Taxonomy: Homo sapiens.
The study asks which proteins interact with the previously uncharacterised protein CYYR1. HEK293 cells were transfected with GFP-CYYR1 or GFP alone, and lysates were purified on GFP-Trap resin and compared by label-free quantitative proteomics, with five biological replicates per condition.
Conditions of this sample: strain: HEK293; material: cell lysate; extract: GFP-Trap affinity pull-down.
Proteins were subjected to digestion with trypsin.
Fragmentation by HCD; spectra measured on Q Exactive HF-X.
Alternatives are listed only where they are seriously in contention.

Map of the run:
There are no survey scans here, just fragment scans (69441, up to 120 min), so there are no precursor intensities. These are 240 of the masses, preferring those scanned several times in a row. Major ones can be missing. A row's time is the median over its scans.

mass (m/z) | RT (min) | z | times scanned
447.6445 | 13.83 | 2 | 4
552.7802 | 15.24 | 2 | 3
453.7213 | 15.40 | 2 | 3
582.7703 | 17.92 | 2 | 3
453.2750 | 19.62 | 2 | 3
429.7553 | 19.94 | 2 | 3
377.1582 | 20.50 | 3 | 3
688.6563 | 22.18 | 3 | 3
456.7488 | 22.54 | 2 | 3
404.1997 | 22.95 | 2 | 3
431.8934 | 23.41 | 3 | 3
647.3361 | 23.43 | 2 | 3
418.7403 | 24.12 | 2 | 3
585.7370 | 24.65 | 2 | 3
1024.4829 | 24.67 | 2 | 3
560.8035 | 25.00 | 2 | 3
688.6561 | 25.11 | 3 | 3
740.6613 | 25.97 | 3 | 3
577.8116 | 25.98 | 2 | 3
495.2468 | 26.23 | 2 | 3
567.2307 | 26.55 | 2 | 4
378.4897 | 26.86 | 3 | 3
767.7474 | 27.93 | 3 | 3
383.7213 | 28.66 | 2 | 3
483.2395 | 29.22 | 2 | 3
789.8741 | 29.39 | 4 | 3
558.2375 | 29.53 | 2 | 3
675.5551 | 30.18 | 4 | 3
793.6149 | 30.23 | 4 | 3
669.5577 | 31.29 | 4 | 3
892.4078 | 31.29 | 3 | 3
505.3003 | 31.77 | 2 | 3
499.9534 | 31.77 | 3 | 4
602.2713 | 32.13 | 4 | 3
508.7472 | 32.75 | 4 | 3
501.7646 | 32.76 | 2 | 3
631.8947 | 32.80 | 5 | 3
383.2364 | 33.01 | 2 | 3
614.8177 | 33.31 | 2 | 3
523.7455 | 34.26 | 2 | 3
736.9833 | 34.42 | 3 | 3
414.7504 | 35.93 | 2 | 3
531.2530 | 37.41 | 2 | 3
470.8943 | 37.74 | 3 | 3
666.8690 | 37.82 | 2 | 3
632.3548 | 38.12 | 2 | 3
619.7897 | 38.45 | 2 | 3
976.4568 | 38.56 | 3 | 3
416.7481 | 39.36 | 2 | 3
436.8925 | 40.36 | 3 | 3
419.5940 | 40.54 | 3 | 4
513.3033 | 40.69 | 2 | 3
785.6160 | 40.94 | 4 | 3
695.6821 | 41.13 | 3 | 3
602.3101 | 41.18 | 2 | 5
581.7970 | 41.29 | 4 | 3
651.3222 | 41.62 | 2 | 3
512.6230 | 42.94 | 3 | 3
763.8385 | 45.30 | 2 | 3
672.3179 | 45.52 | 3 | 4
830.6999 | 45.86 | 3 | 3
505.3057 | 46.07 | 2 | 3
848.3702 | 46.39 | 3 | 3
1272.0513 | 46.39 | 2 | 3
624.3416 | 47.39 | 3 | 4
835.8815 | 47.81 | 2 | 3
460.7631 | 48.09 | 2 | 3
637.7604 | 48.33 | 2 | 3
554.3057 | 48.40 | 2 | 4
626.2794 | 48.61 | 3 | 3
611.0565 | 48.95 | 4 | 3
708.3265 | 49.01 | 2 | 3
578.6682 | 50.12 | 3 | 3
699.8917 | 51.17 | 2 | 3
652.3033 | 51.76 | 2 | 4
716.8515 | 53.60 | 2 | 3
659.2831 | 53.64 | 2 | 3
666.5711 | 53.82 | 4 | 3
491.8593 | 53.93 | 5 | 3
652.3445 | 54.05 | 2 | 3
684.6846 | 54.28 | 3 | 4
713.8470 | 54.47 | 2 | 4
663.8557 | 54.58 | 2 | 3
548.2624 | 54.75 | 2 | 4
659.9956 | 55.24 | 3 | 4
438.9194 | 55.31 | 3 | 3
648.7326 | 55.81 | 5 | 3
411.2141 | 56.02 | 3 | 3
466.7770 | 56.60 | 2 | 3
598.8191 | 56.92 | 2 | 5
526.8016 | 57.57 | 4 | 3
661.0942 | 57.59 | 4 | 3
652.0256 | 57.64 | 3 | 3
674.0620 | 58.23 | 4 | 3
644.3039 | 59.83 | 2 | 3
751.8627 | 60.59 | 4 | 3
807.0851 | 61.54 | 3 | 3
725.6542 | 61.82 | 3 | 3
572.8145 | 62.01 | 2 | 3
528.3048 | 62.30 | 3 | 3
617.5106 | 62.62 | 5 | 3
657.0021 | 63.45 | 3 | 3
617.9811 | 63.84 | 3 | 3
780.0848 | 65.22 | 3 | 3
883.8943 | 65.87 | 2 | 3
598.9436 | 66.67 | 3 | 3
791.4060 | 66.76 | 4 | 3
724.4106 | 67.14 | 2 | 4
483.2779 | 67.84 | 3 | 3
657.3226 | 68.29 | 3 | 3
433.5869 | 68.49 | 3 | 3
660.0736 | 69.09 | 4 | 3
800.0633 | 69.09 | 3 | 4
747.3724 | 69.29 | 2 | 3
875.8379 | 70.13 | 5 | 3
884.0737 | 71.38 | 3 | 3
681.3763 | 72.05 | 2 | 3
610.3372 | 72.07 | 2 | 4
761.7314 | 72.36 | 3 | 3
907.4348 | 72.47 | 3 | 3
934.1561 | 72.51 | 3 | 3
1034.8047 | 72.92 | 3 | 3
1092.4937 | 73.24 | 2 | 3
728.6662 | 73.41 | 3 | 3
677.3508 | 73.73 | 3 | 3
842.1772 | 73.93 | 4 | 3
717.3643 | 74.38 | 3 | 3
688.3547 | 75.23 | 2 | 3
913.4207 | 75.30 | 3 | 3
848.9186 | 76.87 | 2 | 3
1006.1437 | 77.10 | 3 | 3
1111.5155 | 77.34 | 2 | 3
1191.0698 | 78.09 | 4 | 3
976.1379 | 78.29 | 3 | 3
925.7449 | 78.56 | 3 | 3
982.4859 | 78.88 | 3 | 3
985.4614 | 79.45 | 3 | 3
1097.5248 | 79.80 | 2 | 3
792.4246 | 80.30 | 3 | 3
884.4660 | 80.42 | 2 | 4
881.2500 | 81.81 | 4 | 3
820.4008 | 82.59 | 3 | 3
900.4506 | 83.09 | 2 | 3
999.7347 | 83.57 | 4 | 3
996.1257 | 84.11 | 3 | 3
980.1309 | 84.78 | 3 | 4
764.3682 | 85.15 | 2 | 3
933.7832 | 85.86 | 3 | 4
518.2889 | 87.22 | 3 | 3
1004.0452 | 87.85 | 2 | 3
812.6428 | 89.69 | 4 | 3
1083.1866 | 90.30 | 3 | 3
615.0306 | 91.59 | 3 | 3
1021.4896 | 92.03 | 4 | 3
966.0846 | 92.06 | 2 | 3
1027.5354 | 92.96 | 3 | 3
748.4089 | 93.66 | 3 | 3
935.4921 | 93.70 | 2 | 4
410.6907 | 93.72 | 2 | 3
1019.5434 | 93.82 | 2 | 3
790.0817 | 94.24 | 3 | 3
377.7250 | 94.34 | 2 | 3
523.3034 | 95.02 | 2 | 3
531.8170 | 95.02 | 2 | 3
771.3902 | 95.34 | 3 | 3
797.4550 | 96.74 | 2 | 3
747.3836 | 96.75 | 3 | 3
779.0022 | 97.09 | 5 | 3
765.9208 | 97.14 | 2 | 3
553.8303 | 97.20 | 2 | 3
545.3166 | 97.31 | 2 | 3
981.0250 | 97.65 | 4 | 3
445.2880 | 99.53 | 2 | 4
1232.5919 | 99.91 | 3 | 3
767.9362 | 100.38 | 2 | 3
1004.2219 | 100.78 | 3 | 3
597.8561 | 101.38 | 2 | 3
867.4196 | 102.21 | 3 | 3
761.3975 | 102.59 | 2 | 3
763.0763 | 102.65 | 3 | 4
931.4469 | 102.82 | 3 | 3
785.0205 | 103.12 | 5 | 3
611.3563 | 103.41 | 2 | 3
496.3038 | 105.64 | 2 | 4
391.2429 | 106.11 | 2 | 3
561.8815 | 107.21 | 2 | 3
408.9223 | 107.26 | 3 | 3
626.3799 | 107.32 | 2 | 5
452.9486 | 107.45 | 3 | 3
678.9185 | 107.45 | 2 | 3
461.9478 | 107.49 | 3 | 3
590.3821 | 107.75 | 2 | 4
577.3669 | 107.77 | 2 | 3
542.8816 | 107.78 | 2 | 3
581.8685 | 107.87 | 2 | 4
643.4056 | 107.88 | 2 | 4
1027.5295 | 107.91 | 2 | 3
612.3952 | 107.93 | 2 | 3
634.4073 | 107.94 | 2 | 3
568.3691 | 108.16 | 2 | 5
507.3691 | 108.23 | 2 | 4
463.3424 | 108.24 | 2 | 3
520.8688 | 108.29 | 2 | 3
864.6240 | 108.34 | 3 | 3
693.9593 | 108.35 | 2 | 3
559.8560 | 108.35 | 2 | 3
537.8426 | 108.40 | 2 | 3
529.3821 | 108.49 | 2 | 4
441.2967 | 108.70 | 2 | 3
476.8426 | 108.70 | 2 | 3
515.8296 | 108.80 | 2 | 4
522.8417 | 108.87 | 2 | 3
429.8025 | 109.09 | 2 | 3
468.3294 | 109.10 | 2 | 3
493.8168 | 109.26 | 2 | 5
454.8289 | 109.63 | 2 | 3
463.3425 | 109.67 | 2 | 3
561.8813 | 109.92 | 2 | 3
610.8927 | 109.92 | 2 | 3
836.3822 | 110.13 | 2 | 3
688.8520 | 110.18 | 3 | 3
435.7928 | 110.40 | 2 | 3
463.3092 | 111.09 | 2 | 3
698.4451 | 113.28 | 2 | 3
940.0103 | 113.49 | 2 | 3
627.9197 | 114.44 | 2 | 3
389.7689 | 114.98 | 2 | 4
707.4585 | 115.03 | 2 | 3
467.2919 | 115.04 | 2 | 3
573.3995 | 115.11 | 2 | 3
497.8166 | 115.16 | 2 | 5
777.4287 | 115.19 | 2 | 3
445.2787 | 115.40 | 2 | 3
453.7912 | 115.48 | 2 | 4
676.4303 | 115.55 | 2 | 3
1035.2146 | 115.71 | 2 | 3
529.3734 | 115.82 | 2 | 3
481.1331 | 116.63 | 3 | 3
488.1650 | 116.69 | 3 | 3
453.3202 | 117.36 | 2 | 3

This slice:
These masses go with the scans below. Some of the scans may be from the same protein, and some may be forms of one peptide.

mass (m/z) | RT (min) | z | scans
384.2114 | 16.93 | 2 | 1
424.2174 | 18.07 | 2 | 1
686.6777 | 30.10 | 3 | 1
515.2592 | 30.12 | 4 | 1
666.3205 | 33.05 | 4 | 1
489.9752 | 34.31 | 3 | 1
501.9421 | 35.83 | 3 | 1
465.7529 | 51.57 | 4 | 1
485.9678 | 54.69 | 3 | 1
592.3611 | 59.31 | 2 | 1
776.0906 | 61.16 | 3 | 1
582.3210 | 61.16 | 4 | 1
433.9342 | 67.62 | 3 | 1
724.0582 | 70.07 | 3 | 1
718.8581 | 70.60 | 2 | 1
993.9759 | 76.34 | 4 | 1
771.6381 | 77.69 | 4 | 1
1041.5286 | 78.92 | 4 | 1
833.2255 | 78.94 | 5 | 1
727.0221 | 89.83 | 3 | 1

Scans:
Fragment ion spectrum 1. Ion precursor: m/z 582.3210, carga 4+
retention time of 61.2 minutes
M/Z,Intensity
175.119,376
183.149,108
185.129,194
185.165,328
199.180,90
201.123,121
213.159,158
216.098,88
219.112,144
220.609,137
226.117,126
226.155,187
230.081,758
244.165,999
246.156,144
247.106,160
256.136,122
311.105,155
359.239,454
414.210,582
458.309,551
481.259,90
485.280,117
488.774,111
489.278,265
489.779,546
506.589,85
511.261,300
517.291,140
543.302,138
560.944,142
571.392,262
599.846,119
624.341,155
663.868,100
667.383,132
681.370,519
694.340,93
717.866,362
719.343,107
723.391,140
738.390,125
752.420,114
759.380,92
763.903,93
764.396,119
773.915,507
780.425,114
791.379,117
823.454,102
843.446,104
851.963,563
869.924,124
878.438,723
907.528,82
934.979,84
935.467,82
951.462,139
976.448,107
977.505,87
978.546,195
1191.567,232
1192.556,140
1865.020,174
Fragment ions: {"y1 +R": 175.119, "y2 +A": 246.156, "y3 +I": 359.239, "y4 +V": 458.309, "y5 +L": 571.392, "y12²⁺": 723.391, "y13²⁺ +T": 773.915, "y14²⁺ +V": 823.454, "y15²⁺ +G": 851.963, "b4": 414.210, "b5 +P": 511.261, "b5²⁺": 256.136, "b6 +L": 624.341, "b7 +G": 681.370, "b8 +V": 780.425, "b14²⁺": 763.903, "b16²⁺ +ND": 878.438, "b17²⁺ +L": 934.979, "y15-NH3²⁺": 843.446, "b16-NH3²⁺": 869.924, "internal-IA": 185.129, "internal-LV-CO": 185.165, "internal-VT": 201.123, "internal-LV": 213.159}
Rank 1: RAGEPLGVTFRVENNDLVIAR
Confidence: almost certain
Also possible: -
From: Protein PALS2 (PALS2, Q9NZW5)

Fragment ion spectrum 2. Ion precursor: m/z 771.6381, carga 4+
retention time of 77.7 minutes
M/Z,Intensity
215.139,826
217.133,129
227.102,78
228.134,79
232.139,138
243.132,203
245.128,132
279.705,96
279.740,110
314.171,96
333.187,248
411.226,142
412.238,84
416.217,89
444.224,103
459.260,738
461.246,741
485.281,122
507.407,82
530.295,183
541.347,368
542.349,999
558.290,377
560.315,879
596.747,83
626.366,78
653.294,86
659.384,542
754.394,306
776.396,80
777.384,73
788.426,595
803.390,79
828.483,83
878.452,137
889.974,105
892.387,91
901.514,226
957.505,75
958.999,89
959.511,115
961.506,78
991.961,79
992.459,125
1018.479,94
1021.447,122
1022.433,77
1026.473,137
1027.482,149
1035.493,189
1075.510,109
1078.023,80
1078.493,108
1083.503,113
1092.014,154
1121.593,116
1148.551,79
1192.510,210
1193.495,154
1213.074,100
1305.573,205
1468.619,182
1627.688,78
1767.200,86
Fragment ions: {"y2 +GR": 232.139, "y3 +T": 333.187, "y4 +Q": 461.246, "y5 +V": 560.315, "y6 +V": 659.384, "y7 +E": 788.426, "y8 +L": 901.514, "y16²⁺": 889.974, "b7": 892.387, "b8 +E": 1021.447, "b10 +GN": 1192.510, "b10²⁺": 596.747, "b11 +L": 1305.573, "b11²⁺": 653.294, "b12 +Y": 1468.619, "b17²⁺": 991.961, "b18²⁺ +S": 1035.493, "b19²⁺ +I": 1092.014, "b20²⁺ +L": 1148.551, "b21²⁺ +E": 1213.074, "y4-NH3": 444.224, "b18-H2O²⁺": 1026.473, "b19-NH3²⁺": 1083.503, "internal-LE-CO": 215.139, "internal-NL": 228.134, "internal-LE": 243.132, "b17²⁺+i": 992.459}
Rank 1: YLEHGEYEGNLYGTKIDSILEVVQTGR
Confidence: almost certain
Also possible: -
From: Protein PALS2 (PALS2, Q9NZW5)

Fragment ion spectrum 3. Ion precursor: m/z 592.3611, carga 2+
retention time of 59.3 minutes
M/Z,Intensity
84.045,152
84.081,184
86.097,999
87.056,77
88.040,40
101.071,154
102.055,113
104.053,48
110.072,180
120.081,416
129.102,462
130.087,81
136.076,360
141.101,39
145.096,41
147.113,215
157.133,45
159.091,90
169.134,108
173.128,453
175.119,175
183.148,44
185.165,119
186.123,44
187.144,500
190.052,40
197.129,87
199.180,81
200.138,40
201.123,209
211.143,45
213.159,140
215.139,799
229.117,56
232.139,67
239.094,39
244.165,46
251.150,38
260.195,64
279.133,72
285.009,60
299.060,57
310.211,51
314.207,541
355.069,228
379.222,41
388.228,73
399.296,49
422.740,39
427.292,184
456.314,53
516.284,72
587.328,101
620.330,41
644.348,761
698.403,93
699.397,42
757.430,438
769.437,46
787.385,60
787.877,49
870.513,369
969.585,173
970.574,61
Fragment ions: {"y1 +R": 175.119, "y2 +G": 232.139, "y4 +GV": 388.228, "y5 +Q": 516.284, "y6 +A": 587.328, "y7 +G": 644.348, "y8 +I": 757.430, "y8²⁺": 379.222, "y9 +L": 870.513, "y10 +V": 969.585, "b2 +TL": 215.139, "b3 +V": 314.207, "b4 +L": 427.292, "b2-H2O": 197.129, "a2": 187.144, "a4": 399.296, "internal-LV-CO": 185.165, "internal-LV": 213.159, "imm. Q-NH3": 84.045, "imm. L/I": 86.097, "imm. Q": 101.071}
Rank 1: TLVLIGAQGVGR
Confidence: almost certain
Also possible: -
From: Protein PALS2 (PALS2, Q9NZW5) (or a close relative)

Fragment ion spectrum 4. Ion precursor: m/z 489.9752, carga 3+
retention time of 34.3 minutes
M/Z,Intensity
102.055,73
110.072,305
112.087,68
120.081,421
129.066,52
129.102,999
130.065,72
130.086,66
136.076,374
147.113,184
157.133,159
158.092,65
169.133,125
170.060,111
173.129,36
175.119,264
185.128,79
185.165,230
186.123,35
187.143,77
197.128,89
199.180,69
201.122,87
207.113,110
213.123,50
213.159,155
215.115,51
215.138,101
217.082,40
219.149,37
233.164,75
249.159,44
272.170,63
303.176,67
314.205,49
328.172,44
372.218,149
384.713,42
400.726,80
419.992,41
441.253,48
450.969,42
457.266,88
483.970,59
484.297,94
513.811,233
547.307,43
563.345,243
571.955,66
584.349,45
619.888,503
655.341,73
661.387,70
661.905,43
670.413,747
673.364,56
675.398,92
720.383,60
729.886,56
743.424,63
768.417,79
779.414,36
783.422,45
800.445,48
Fragment ions: {"y1 +R": 175.119, "y7": 743.424, "y7²⁺": 372.218, "y8 +G": 800.445, "y8²⁺": 400.726, "y9²⁺ +I": 457.266, "y10²⁺ +L": 513.811, "y11²⁺ +V": 563.345, "y12²⁺ +L": 619.888, "y13²⁺ +T": 670.413, "y1-NH3": 158.092, "y8-NH3": 783.422, "y13-NH3²⁺": 661.905, "b2-NH3": 213.123, "prec-H2O³⁺": 483.970, "prec-NH3³⁺": 484.297, "internal-TLV": 314.205, "imm. R-NH3": 112.087}
Rank 1: KTLVLIGAQGVGRR
Confidence: almost certain
Also possible: -
From: Protein PALS2 (PALS2, Q9NZW5) (or a close relative)

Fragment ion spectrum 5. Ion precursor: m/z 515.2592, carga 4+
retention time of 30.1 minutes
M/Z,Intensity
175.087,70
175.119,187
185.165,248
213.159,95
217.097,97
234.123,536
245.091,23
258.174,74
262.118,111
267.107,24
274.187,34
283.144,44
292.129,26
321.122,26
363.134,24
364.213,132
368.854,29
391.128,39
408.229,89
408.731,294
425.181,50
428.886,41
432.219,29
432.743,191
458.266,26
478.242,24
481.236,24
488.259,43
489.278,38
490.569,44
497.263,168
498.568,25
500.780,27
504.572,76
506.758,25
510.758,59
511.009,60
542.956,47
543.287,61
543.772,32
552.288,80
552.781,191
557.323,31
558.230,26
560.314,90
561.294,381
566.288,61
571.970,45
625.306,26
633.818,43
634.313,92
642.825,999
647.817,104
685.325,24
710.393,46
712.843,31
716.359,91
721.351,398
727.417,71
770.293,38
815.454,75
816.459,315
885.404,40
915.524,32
Fragment ions: {"y1 +R": 175.119, "y3 +QE": 432.219, "y4 +K": 560.314, "y8²⁺": 500.780, "y9²⁺ +L": 557.323, "y14³⁺": 542.956, "y15³⁺ +S": 571.970, "y4-NH3": 543.287, "prec-H2O⁴⁺": 510.758, "prec-H2O⁴⁺+i": 511.009}
Rank 1: QDTSSSTTHLAQQLKQER
Confidence: highly likely
Also possible: -
From: Anillin (ANLN, Q9NQW6)

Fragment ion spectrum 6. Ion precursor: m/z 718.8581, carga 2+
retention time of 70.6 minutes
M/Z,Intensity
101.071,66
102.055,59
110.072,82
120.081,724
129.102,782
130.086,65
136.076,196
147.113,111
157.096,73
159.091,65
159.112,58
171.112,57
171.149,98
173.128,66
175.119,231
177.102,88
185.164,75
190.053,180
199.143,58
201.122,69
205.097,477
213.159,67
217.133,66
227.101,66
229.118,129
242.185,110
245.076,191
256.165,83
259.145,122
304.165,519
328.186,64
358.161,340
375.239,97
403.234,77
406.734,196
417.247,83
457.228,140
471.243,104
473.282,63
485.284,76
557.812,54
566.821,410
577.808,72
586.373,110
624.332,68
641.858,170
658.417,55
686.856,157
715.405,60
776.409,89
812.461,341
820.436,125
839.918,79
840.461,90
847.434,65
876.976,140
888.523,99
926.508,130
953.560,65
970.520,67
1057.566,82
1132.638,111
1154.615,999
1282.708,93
Fragment ions: {"y1 +R": 175.119, "y2 +E": 304.165, "y3 +L": 417.247, "y5 +KL": 658.417, "y7 +TE": 888.523, "y9 +PF": 1132.638, "y9²⁺": 566.821, "y10²⁺ +D": 624.332, "b1 +[+42.0106]-M[+15.9949]": 190.053, "y9-H2O²⁺": 557.812, "prec-CH4SO²⁺": 686.856, "imm. E": 102.055, "imm. F": 120.081}
Rank 1: [+42.0106]-M[+15.9949]DPFTEKLLER
Confidence: almost certain
Also possible: -
From: Anillin (ANLN, Q9NQW6)
Looks chimeric with: FGVVLDEIKPSSAPELQAVR [z=3] - b2 205.097, b4 403.234, y4 473.282, y6 715.405, y7 812.461, y10 1057.566, y11 1154.615, y12 1282.708

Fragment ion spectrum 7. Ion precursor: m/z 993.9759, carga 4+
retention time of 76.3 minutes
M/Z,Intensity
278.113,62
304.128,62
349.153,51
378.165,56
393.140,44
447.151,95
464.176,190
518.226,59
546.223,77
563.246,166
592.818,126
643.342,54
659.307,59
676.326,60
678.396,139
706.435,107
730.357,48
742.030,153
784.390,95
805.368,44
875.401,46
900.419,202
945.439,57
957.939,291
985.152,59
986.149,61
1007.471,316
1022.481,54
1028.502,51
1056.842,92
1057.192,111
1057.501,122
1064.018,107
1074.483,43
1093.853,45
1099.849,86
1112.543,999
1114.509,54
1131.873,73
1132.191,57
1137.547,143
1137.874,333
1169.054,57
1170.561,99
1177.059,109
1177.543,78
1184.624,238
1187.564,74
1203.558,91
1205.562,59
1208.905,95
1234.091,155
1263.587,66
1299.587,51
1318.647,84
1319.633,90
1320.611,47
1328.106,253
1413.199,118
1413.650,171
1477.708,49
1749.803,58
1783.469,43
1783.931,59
Fragment ions: {"y5": 678.396, "y13²⁺": 784.390, "y15²⁺ +CE": 900.419, "y16²⁺ +D": 957.939, "y17²⁺ +V": 1007.471, "y18²⁺ +L": 1064.018, "y19²⁺ +P": 1112.543, "y19³⁺": 742.030, "y20²⁺ +E": 1177.059, "y21²⁺ +N": 1234.091, "y22²⁺ +M": 1299.587, "y23²⁺ +G": 1328.106, "y26³⁺ +KGI": 985.152, "y28³⁺ +SQ": 1056.842, "y29³⁺ +E": 1099.849, "y30³⁺ +L": 1137.547, "y31³⁺ +V": 1170.561, "y32³⁺ +D": 1208.905, "b3 +ANY": 349.153, "b4 +D": 464.176, "b5 +V": 563.246, "b6 +L": 676.326, "b7 +E": 805.368, "b11": 1205.562, "b12 +I": 1318.647, "b16": 1749.803, "b16²⁺": 875.401, "b22²⁺": 1203.558, "b4-NH3": 447.151, "b5-NH3": 546.223, "b6-NH3": 659.307, "b11-H2O": 1187.564, "internal-NY": 278.113, "internal-YDV": 378.165, "internal-NYD": 393.140, "y30³⁺+i": 1137.874}
Rank 1: ANYDVLESQKGIGMNEPLVDCEGYPRSDVDLYQVR
Confidence: almost certain
Also possible: -
From: 26S proteasome non-ATPase regulatory subunit 9 (PSMD9, O00233)

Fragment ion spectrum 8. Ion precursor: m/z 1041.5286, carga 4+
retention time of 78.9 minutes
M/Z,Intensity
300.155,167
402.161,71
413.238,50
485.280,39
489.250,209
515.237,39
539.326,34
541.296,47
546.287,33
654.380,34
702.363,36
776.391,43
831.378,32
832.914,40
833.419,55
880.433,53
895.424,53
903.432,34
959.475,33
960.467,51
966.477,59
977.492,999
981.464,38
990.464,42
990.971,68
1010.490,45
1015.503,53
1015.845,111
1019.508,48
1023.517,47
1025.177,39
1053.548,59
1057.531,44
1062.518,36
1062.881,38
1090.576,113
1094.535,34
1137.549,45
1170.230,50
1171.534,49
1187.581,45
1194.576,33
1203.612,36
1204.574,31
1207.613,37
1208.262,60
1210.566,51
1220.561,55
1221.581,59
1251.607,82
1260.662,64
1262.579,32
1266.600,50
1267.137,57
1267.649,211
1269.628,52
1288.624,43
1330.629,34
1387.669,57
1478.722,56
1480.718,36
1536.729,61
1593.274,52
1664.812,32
Fragment ions: {"y7": 880.433, "y8 +P": 977.492, "y8²⁺": 489.250, "y9 +I": 1090.576, "y11 +GL": 1260.662, "y23³⁺": 833.419, "y31³⁺": 1170.230, "b3 +GEI": 300.155, "b4 +L": 413.238, "b5 +Q": 541.296, "b6 +I": 654.380, "b11": 1267.649, "b13 +PN": 1478.722, "b14 +W": 1664.812, "b14²⁺": 832.914, "b19²⁺": 1137.549, "b28²⁺": 1536.729, "b29²⁺ +I": 1593.274, "b29³⁺": 1062.518, "y6-NH3": 776.391, "y8-H2O": 959.475, "y8-NH3": 960.467, "b16-NH3²⁺": 981.464}
Rank 1: GEILQIVNREDPNWWQASHVKEGGSAGLIPSQFLEEK isolated at M+1
Confidence: more likely than not
Also possible: GEILQIVNREDPNWWQ[+0.9840]ASHVKEGGSAGLIPSQFLEEK, less likely
A deamidated peptide is hard to tell from a heavier isotope of the unmodified one.
From: Protein PALS2 (PALS2, Q9NZW5), if the peptide is right

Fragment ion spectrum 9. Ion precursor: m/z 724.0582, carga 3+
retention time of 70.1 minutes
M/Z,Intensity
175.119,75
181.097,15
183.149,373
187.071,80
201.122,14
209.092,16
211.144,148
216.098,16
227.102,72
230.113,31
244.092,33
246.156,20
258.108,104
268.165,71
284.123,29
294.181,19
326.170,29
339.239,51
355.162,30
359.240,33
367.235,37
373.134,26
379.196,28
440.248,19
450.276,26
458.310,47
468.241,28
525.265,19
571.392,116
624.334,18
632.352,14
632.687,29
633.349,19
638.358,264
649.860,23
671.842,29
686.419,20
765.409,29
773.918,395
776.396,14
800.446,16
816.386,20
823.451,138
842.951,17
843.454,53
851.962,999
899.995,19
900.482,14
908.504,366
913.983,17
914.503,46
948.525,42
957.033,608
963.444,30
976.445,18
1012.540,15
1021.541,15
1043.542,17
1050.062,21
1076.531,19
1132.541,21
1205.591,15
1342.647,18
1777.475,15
Against scan 1, this peptide measures about 156.10 Da lighter. The peaks in common include scan 1's y1, y2, y3, y4, y5, y13²⁺, y14²⁺ and y15²⁺. Moved by the same mass: scan 1's b4 to 258.108 (b3 here), b5 to 355.162 (b4 here), b6 to 468.241 (b5 here), b7 to 525.265 (b6 here), b8 to 624.334 (b7 here).
Fragment ions: {"y1 +R": 175.119, "y2 +A": 246.156, "y3 +I": 359.240, "y4 +V": 458.310, "y5 +L": 571.392, "y6 +D": 686.419, "y8 +NN": 914.503, "y9 +E": 1043.542, "y11²⁺ +RV": 649.860, "y13²⁺ +TF": 773.918, "y14²⁺ +V": 823.451, "y15²⁺ +G": 851.962, "y16²⁺ +L": 908.504, "y17²⁺ +P": 957.033, "y17³⁺": 638.358, "y19²⁺ +GE": 1050.062, "b3 +AGE": 258.108, "b4 +P": 355.162, "b5 +L": 468.241, "b6 +G": 525.265, "b7 +V": 624.334, "y13-NH3²⁺": 765.409, "y15-H2O²⁺": 842.951, "y15-NH3²⁺": 843.454, "y16-NH3²⁺": 899.995, "y17-NH3²⁺": 948.525, "y18-H2O²⁺": 1012.540, "a3": 230.113, "a5": 440.248, "internal-PL-CO": 183.149, "internal-GE": 187.071, "internal-VT": 201.122, "internal-EP-H2O": 209.092, "internal-PL": 211.144, "internal-EN-CO": 216.098, "internal-EP": 227.102, "internal-EN": 244.092, "internal-PLG": 268.165, "internal-GEP": 284.123, "internal-PLGV": 367.235}
Rank 1: AGEPLGVTFRVENNDLVIAR
Confidence: almost certain
Also possible: -
From: Protein PALS2 (PALS2, Q9NZW5)

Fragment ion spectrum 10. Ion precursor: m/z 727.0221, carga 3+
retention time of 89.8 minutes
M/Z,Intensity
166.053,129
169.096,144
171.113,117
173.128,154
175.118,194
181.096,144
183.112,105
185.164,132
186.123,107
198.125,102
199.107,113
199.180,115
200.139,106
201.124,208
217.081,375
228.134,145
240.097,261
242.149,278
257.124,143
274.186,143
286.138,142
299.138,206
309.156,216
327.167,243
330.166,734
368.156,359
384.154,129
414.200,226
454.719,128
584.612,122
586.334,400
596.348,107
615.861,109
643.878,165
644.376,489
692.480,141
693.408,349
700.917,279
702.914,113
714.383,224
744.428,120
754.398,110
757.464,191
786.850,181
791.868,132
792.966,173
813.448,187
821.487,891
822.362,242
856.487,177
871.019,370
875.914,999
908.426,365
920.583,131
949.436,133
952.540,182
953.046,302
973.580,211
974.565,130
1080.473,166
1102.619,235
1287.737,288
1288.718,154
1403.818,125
Fragment ions: {"y1 +R": 175.118, "y2 +V": 274.186, "y8": 949.436, "y9 +M": 1080.473, "y13²⁺": 791.868, "y15²⁺ +PA": 875.914, "b2 +TD": 217.081, "b3 +L": 330.166}
Rank 1: TDLVPAFQNLMKDCEAEVR
Confidence: highly likely
Also possible: -
From: Serine/threonine-protein phosphatase 2A 65 kDa regulatory subunit A alpha isoform (PPP2R1A, P30153)

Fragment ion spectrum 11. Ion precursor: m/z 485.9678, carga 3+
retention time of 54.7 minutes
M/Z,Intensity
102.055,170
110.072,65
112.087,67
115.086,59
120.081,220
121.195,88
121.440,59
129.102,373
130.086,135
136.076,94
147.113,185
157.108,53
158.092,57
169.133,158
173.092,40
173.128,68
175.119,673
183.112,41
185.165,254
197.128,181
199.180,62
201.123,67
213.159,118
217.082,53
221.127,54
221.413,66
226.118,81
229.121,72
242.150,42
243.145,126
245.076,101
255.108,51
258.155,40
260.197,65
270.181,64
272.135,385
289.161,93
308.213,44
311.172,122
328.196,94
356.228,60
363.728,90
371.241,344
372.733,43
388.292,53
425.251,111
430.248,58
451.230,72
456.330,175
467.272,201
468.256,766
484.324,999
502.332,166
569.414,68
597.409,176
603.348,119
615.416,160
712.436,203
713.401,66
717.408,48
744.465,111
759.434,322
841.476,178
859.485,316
Fragment ions: {"y1 +K": 147.113, "y2 +L": 260.197, "y3 +K": 388.292, "y4 +N": 502.332, "y5 +L": 615.416, "y5²⁺": 308.213, "y6 +E": 744.465, "y6²⁺": 372.733, "y7 +D": 859.485, "y7²⁺": 430.248, "b2 +RT": 258.155, "b3 +L": 371.241, "b4 +L": 484.324, "b5 +I": 597.409, "b6 +D": 712.436, "b7 +E": 841.476, "y1-H2O": 129.102, "y1-NH3": 130.086, "y6-H2O²⁺": 363.728, "a4": 456.330, "a5": 569.414, "internal-LNK": 356.228, "imm. E": 102.055, "imm. R-NH3": 112.087}
Rank 1: RTLLIDELNKLK
Confidence: almost certain
Also possible: -
From: Anillin (ANLN, Q9NQW6)

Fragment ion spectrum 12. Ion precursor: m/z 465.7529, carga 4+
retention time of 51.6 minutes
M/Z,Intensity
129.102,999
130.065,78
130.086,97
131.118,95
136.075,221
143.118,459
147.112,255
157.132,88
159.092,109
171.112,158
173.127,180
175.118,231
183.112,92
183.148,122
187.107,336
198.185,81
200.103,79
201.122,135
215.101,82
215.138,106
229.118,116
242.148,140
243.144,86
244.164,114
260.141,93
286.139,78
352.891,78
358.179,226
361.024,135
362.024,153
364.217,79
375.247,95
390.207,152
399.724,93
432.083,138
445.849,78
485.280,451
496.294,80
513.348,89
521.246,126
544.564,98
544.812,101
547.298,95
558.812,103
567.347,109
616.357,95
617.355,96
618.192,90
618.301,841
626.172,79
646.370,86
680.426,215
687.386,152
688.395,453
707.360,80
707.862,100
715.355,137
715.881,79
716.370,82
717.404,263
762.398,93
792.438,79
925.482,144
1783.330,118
Fragment ions: {"y1 +R": 175.118, "y4 +LHA": 496.294, "y12²⁺": 715.881, "b2 +AV": 171.112, "y12-NH3²⁺": 707.360, "a2": 143.118, "y12-NH3²⁺+i": 707.862}
Rank 1: AVMKQVEEALHQLHAR
Confidence: highly likely
Also possible: -
From: 26S proteasome non-ATPase regulatory subunit 9 (PSMD9, O00233)

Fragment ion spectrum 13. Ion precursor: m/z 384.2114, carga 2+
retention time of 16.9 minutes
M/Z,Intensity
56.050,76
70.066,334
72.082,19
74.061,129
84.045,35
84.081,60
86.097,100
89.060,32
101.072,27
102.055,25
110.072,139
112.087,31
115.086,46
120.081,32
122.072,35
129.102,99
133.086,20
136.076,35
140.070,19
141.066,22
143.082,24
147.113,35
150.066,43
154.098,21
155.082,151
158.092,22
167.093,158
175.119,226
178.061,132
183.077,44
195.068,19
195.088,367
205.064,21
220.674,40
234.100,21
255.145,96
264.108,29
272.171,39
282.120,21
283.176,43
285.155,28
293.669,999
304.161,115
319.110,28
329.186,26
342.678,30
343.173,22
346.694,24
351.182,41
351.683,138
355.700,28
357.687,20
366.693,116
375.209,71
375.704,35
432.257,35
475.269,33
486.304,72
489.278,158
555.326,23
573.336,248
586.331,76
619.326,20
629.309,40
Fragment ions: {"y1 +R": 175.119, "y2 +P": 272.171, "y4 +TL": 486.304, "y5 +S": 573.336, "y6²⁺ +H": 355.700, "b2 +GH": 195.088, "b3 +S": 282.120, "y1-NH3": 158.092, "y2-NH3": 255.145, "y5-H2O": 555.326, "y6-H2O²⁺": 346.694, "b3-H2O": 264.108, "a2": 167.093, "prec-H2O²⁺": 375.209, "imm. P": 70.066, "imm. T": 74.061, "imm. L/I": 86.097, "imm. H": 110.072, "imm. R-NH3": 112.087}
Rank 1: GHSTLPR
Confidence: highly likely
Also possible: -
From: Tensin-2 (TNS2, Q63HR2) (or a close relative)

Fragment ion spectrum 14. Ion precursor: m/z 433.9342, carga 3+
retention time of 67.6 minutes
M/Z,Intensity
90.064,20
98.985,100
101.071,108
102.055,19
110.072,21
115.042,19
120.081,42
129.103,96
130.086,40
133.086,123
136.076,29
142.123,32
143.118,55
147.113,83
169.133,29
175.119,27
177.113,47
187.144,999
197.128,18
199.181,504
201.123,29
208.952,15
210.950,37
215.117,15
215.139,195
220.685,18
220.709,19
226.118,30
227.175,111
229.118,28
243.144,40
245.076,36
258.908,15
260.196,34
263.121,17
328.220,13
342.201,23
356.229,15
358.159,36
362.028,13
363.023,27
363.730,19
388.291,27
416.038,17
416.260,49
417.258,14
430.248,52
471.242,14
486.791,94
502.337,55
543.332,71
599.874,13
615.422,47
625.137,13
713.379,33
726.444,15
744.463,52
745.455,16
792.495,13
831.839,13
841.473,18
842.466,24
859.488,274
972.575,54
Relative to scan 11, the neutral mass is about 156.10 Da lighter. The peaks in common include that scan's y1, y2, y3, y4, y5, y6, y7 and y7²⁺. Shifted by that mass: scan 11's b3 to 215.139 (b2 here), b4 to 328.220 (b3 here).
Fragment ions: {"y1 +K": 147.113, "y2 +L": 260.196, "y3 +K": 388.291, "y4 +N": 502.337, "y5 +L": 615.422, "y6 +E": 744.463, "y7 +D": 859.488, "y7²⁺": 430.248, "y8 +I": 972.575, "y8²⁺": 486.791, "y9²⁺ +L": 543.332, "y10²⁺ +L": 599.874, "b2 +TL": 215.139, "b3 +L": 328.220, "y1-H2O": 129.103, "y1-NH3": 130.086, "y6-H2O": 726.444, "y6-H2O²⁺": 363.730, "y7-H2O": 841.473, "y7-NH3": 842.466, "b2-H2O": 197.128, "a2": 187.144, "internal-LL-CO": 199.181, "internal-ID-CO": 201.123, "internal-LL": 227.175, "internal-ID": 229.118, "internal-NK": 243.144, "internal-DE": 245.076, "internal-LID": 342.201, "internal-LNK": 356.229, "internal-IDE": 358.159, "internal-LIDE": 471.242, "imm. E": 102.055}
Rank 1: TLLIDELNKLK
Confidence: almost certain
Also possible: -
From: Anillin (ANLN, Q9NQW6)

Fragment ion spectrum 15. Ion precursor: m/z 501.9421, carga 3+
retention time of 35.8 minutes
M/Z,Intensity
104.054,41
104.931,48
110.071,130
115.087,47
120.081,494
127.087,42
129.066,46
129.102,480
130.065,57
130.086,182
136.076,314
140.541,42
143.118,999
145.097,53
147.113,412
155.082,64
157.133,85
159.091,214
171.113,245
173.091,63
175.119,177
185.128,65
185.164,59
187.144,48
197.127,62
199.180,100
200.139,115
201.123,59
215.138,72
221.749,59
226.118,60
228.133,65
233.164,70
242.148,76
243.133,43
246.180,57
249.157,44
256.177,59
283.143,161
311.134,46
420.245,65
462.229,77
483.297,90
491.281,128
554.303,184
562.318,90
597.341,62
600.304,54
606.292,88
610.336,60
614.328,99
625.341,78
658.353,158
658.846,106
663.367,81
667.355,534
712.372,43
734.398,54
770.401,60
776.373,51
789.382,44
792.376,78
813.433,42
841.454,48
Fragment ions: {"y1 +K": 147.113, "y2 +V": 246.180, "y4 +SS": 420.245, "y5 +A": 491.281, "y6 +A": 562.318, "y7 +T": 663.367, "y8 +A": 734.398, "y12²⁺": 610.336, "y13²⁺ +N": 667.355, "b2 +GL": 171.113, "b8": 841.454, "y1-H2O": 129.102, "y1-NH3": 130.086, "y13-H2O²⁺": 658.353, "y13-NH3²⁺": 658.846, "a2": 143.118, "internal-AT-CO": 145.097, "internal-AT-H2O": 155.082, "internal-AT": 173.091, "internal-LN-CO": 200.139, "internal-LE-CO": 215.138, "internal-LN": 228.133, "internal-LE": 243.133}
Rank 1: GLNSRLEATAASSVK
Confidence: almost certain
Also possible: -
From: Anillin (ANLN, Q9NQW6)

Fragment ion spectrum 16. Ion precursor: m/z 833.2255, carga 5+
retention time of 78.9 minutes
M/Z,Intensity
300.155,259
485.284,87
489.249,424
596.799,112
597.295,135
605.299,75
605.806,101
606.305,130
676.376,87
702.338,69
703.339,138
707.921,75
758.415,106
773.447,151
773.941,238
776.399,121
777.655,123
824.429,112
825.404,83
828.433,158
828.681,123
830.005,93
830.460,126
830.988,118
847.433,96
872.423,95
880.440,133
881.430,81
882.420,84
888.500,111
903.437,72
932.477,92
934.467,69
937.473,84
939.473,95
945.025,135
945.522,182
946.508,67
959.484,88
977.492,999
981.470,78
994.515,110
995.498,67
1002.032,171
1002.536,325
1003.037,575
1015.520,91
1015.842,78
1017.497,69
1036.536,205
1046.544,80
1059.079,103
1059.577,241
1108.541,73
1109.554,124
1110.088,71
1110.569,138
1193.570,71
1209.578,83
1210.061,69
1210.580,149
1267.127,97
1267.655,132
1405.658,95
Fragment ions: {"y7": 880.440, "y8 +P": 977.492, "y8²⁺": 489.249, "b3 +GEI": 300.155, "b11": 1267.655, "y8-H2O": 959.484, "b16-NH3²⁺": 981.470}
Rank 1: GEILQIVNREDPNWWQASHVKEGGSAGLIPSQFLEEK
Confidence: about even
Also possible: -
From: Protein PALS2 (PALS2, Q9NZW5), if the peptide is right

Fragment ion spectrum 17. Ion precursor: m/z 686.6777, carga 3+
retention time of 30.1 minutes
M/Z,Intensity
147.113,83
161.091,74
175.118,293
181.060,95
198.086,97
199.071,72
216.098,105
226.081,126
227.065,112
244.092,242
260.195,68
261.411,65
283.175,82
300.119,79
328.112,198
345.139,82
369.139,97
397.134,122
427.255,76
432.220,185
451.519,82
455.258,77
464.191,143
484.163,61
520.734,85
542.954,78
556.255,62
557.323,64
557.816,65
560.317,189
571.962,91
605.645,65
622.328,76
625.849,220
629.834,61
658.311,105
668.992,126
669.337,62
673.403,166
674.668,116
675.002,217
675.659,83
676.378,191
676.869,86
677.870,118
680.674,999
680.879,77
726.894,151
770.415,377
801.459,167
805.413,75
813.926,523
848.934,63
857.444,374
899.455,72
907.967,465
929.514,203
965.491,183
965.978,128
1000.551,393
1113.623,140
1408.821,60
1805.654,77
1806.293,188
Same neutral mass as scan 5, in a different charge state and at about the same time. Shared peaks include that scan's y1, y3, y4 and y9²⁺.
Fragment ions: {"y1 +R": 175.118, "y3 +QE": 432.220, "y4 +K": 560.317, "y5 +L": 673.403, "y6 +Q": 801.459, "y7 +Q": 929.514, "y8 +A": 1000.551, "y9 +L": 1113.623, "y9²⁺": 557.323, "y10²⁺ +H": 625.849, "y11²⁺ +T": 676.378, "y12²⁺ +T": 726.894, "y13²⁺ +S": 770.415, "y14²⁺ +S": 813.926, "y15²⁺ +S": 857.444, "y16²⁺ +T": 907.967, "y16³⁺": 605.645, "y17²⁺ +D": 965.491, "b2 +QD": 244.092, "b3 +T": 345.139, "y14-NH3²⁺": 805.413, "y15-NH3²⁺": 848.934, "y16-NH3²⁺": 899.455, "b2-H2O": 226.081, "b2-NH3": 227.065, "b3-NH3": 328.112, "b9-H2O²⁺": 464.191, "b10-H2O²⁺": 520.734, "b11-H2O²⁺": 556.255, "a2": 216.098, "prec-H2O³⁺": 680.674}
Rank 1: QDTSSSTTHLAQQLKQER
Confidence: almost certain
Also possible: -
From: Anillin (ANLN, Q9NQW6)

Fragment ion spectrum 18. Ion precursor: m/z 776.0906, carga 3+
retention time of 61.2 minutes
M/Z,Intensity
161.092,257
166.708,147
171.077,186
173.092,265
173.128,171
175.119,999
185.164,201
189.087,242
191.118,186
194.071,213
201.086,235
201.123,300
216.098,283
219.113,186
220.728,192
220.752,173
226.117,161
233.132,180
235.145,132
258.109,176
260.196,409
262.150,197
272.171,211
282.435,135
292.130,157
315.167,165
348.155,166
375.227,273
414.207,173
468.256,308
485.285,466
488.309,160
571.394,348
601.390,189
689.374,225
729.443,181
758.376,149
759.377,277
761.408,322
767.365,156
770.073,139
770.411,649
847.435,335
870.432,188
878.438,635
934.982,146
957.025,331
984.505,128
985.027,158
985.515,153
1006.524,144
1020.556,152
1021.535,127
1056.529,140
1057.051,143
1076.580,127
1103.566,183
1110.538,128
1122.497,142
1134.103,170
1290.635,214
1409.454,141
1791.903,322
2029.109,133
The same neutral mass as scan 1, in a different charge state and at about the same time. Shared peaks include that scan's b4, b16²⁺, b17²⁺, y1 and y5.
Fragment ions: {"y1 +R": 175.119, "y5": 571.394, "y17²⁺": 957.025, "y18²⁺ +E": 1021.535, "b4": 414.207, "b16²⁺": 878.438, "b17²⁺ +L": 934.982, "b18²⁺ +V": 984.505, "b20²⁺ +IA": 1076.580, "prec-H2O³⁺": 770.073, "prec-NH3³⁺": 770.411, "internal-AGE": 258.109}
Rank 1: RAGEPLGVTFRVENNDLVIAR
Confidence: highly likely
Also possible: -
From: Protein PALS2 (PALS2, Q9NZW5)

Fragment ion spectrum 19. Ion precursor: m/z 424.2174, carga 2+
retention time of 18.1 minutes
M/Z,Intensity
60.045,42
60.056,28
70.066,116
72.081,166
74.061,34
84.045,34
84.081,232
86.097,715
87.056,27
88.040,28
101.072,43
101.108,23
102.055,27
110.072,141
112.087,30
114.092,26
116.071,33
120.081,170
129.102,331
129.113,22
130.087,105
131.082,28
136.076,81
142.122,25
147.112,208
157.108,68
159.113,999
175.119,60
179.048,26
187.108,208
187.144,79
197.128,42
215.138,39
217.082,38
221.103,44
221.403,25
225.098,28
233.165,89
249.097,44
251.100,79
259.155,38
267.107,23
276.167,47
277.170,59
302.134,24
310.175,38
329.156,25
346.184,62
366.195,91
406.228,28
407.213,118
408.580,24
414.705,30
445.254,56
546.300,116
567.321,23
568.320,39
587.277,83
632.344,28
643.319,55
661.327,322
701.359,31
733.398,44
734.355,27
Fragment ions: {"y1 +R": 175.119, "y3 +NG": 346.184, "y4 +V": 445.254, "y5 +T": 546.300, "y6 +D": 661.327, "b2 +SV": 187.108, "b3 +D": 302.134, "y1-H2O": 157.108, "y3-NH3": 329.156, "y6-H2O": 643.319, "a1": 60.045, "a2": 159.113, "imm. V": 72.081, "imm. T": 74.061, "imm. N": 87.056, "imm. D": 88.040, "imm. R-NH3": 112.087, "imm. R": 129.113}
Rank 1: SVDTVNGR
Confidence: almost certain
Also possible: -
From: Inositol polyphosphate-4-phosphatase type I A (INPP4A, Q96PE3)

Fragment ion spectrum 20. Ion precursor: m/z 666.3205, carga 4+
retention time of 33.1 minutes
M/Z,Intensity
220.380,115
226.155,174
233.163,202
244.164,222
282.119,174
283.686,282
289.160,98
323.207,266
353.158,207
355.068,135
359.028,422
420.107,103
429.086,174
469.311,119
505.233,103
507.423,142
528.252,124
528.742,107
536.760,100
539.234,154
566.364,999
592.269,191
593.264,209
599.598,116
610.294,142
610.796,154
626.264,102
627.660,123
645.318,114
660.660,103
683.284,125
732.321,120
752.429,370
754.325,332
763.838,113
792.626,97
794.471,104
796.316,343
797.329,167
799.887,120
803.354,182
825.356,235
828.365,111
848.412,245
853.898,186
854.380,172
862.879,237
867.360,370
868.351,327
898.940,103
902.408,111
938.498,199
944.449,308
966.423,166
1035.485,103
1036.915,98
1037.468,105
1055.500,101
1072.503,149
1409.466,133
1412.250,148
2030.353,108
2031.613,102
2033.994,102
Fragment ions: {"y2 +PK": 244.164, "y4 +PK": 469.311, "y5 +P": 566.364, "y5²⁺": 283.686, "y7 +GE": 752.429, "y8 +W": 938.498, "y18³⁺": 660.660, "b3 +SGH": 282.119, "b4 +A": 353.158, "b5 +W": 539.234, "b6 +S": 626.264, "b7 +G": 683.284, "b8 +A": 754.325, "b9 +A": 825.356, "b15²⁺": 763.838, "b17²⁺ +PT": 862.879, "y2-H2O": 226.155, "b16-H2O²⁺": 803.354, "b17-NH3²⁺": 854.380, "internal-PPK": 323.207}
Rank 1: SGHAWSGAANQEDKSPTWGEPPKPK
Confidence: almost certain
Also possible: -
From: Trinucleotide repeat-containing gene 6C protein (TNRC6C, Q9HCJ0)

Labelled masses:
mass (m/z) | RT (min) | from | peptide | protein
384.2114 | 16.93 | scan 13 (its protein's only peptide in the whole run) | GHSTLPR | TNS2 (or a close relative) (rests on one peptide)
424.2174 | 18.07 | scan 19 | SVDTVNGR | INPP4A
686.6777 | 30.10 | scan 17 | QDTSSSTTHLAQQLKQER | ANLN
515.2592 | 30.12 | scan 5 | QDTSSSTTHLAQQLKQER | ANLN
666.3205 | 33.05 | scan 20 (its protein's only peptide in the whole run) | SGHAWSGAANQEDKSPTWGEPPKPK | TNRC6C (rests on one peptide)
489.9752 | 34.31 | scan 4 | KTLVLIGAQGVGRR | PALS2 (or a close relative)
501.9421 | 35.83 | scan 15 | GLNSRLEATAASSVK | ANLN
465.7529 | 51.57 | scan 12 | AVMKQVEEALHQLHAR | PSMD9
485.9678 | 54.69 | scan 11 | RTLLIDELNKLK | ANLN
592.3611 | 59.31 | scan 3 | TLVLIGAQGVGR | PALS2 (or a close relative)
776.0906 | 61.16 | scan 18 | RAGEPLGVTFRVENNDLVIAR | PALS2
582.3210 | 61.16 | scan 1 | RAGEPLGVTFRVENNDLVIAR | PALS2
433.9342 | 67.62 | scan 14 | TLLIDELNKLK | ANLN
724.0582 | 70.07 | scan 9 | AGEPLGVTFRVENNDLVIAR | PALS2
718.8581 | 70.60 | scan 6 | [+42.0106]-M[+15.9949]DPFTEKLLER | ANLN
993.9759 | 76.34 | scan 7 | ANYDVLESQKGIGMNEPLVDCEGYPRSDVDLYQVR | PSMD9
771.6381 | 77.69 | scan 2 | YLEHGEYEGNLYGTKIDSILEVVQTGR | PALS2
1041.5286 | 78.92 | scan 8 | GEILQIVNREDPNWWQASHVKEGGSAGLIPSQFLEEK isolated at M+1 (uncertain) | PALS2, if the peptide is right
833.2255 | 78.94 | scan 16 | GEILQIVNREDPNWWQASHVKEGGSAGLIPSQFLEEK (uncertain) | PALS2, if the peptide is right
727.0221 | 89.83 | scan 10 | TDLVPAFQNLMKDCEAEVR | PPP2R1A

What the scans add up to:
- Scans 1, 2, 3, 4, 9 and 18: 5 peptides of Protein PALS2 (PALS2, Q9NZW5). These scans cover residues 136-156, 339-352 and 404-430 of its 540 residues. 2 of the peptides could also come from a close relative. Scans 8 and 16 may belong here too.
- Scans 5, 6, 11, 14, 15 and 17: 5 peptides of Anillin (ANLN, Q9NQW6). These scans cover residues 1-11, 129-143, 414-431 and 770-781 of its 1124 residues.
- Scans 7 and 12: 2 peptides of 26S proteasome non-ATPase regulatory subunit 9 (PSMD9, O00233). These scans cover residues 39-73 and 88-103 of its 223 residues.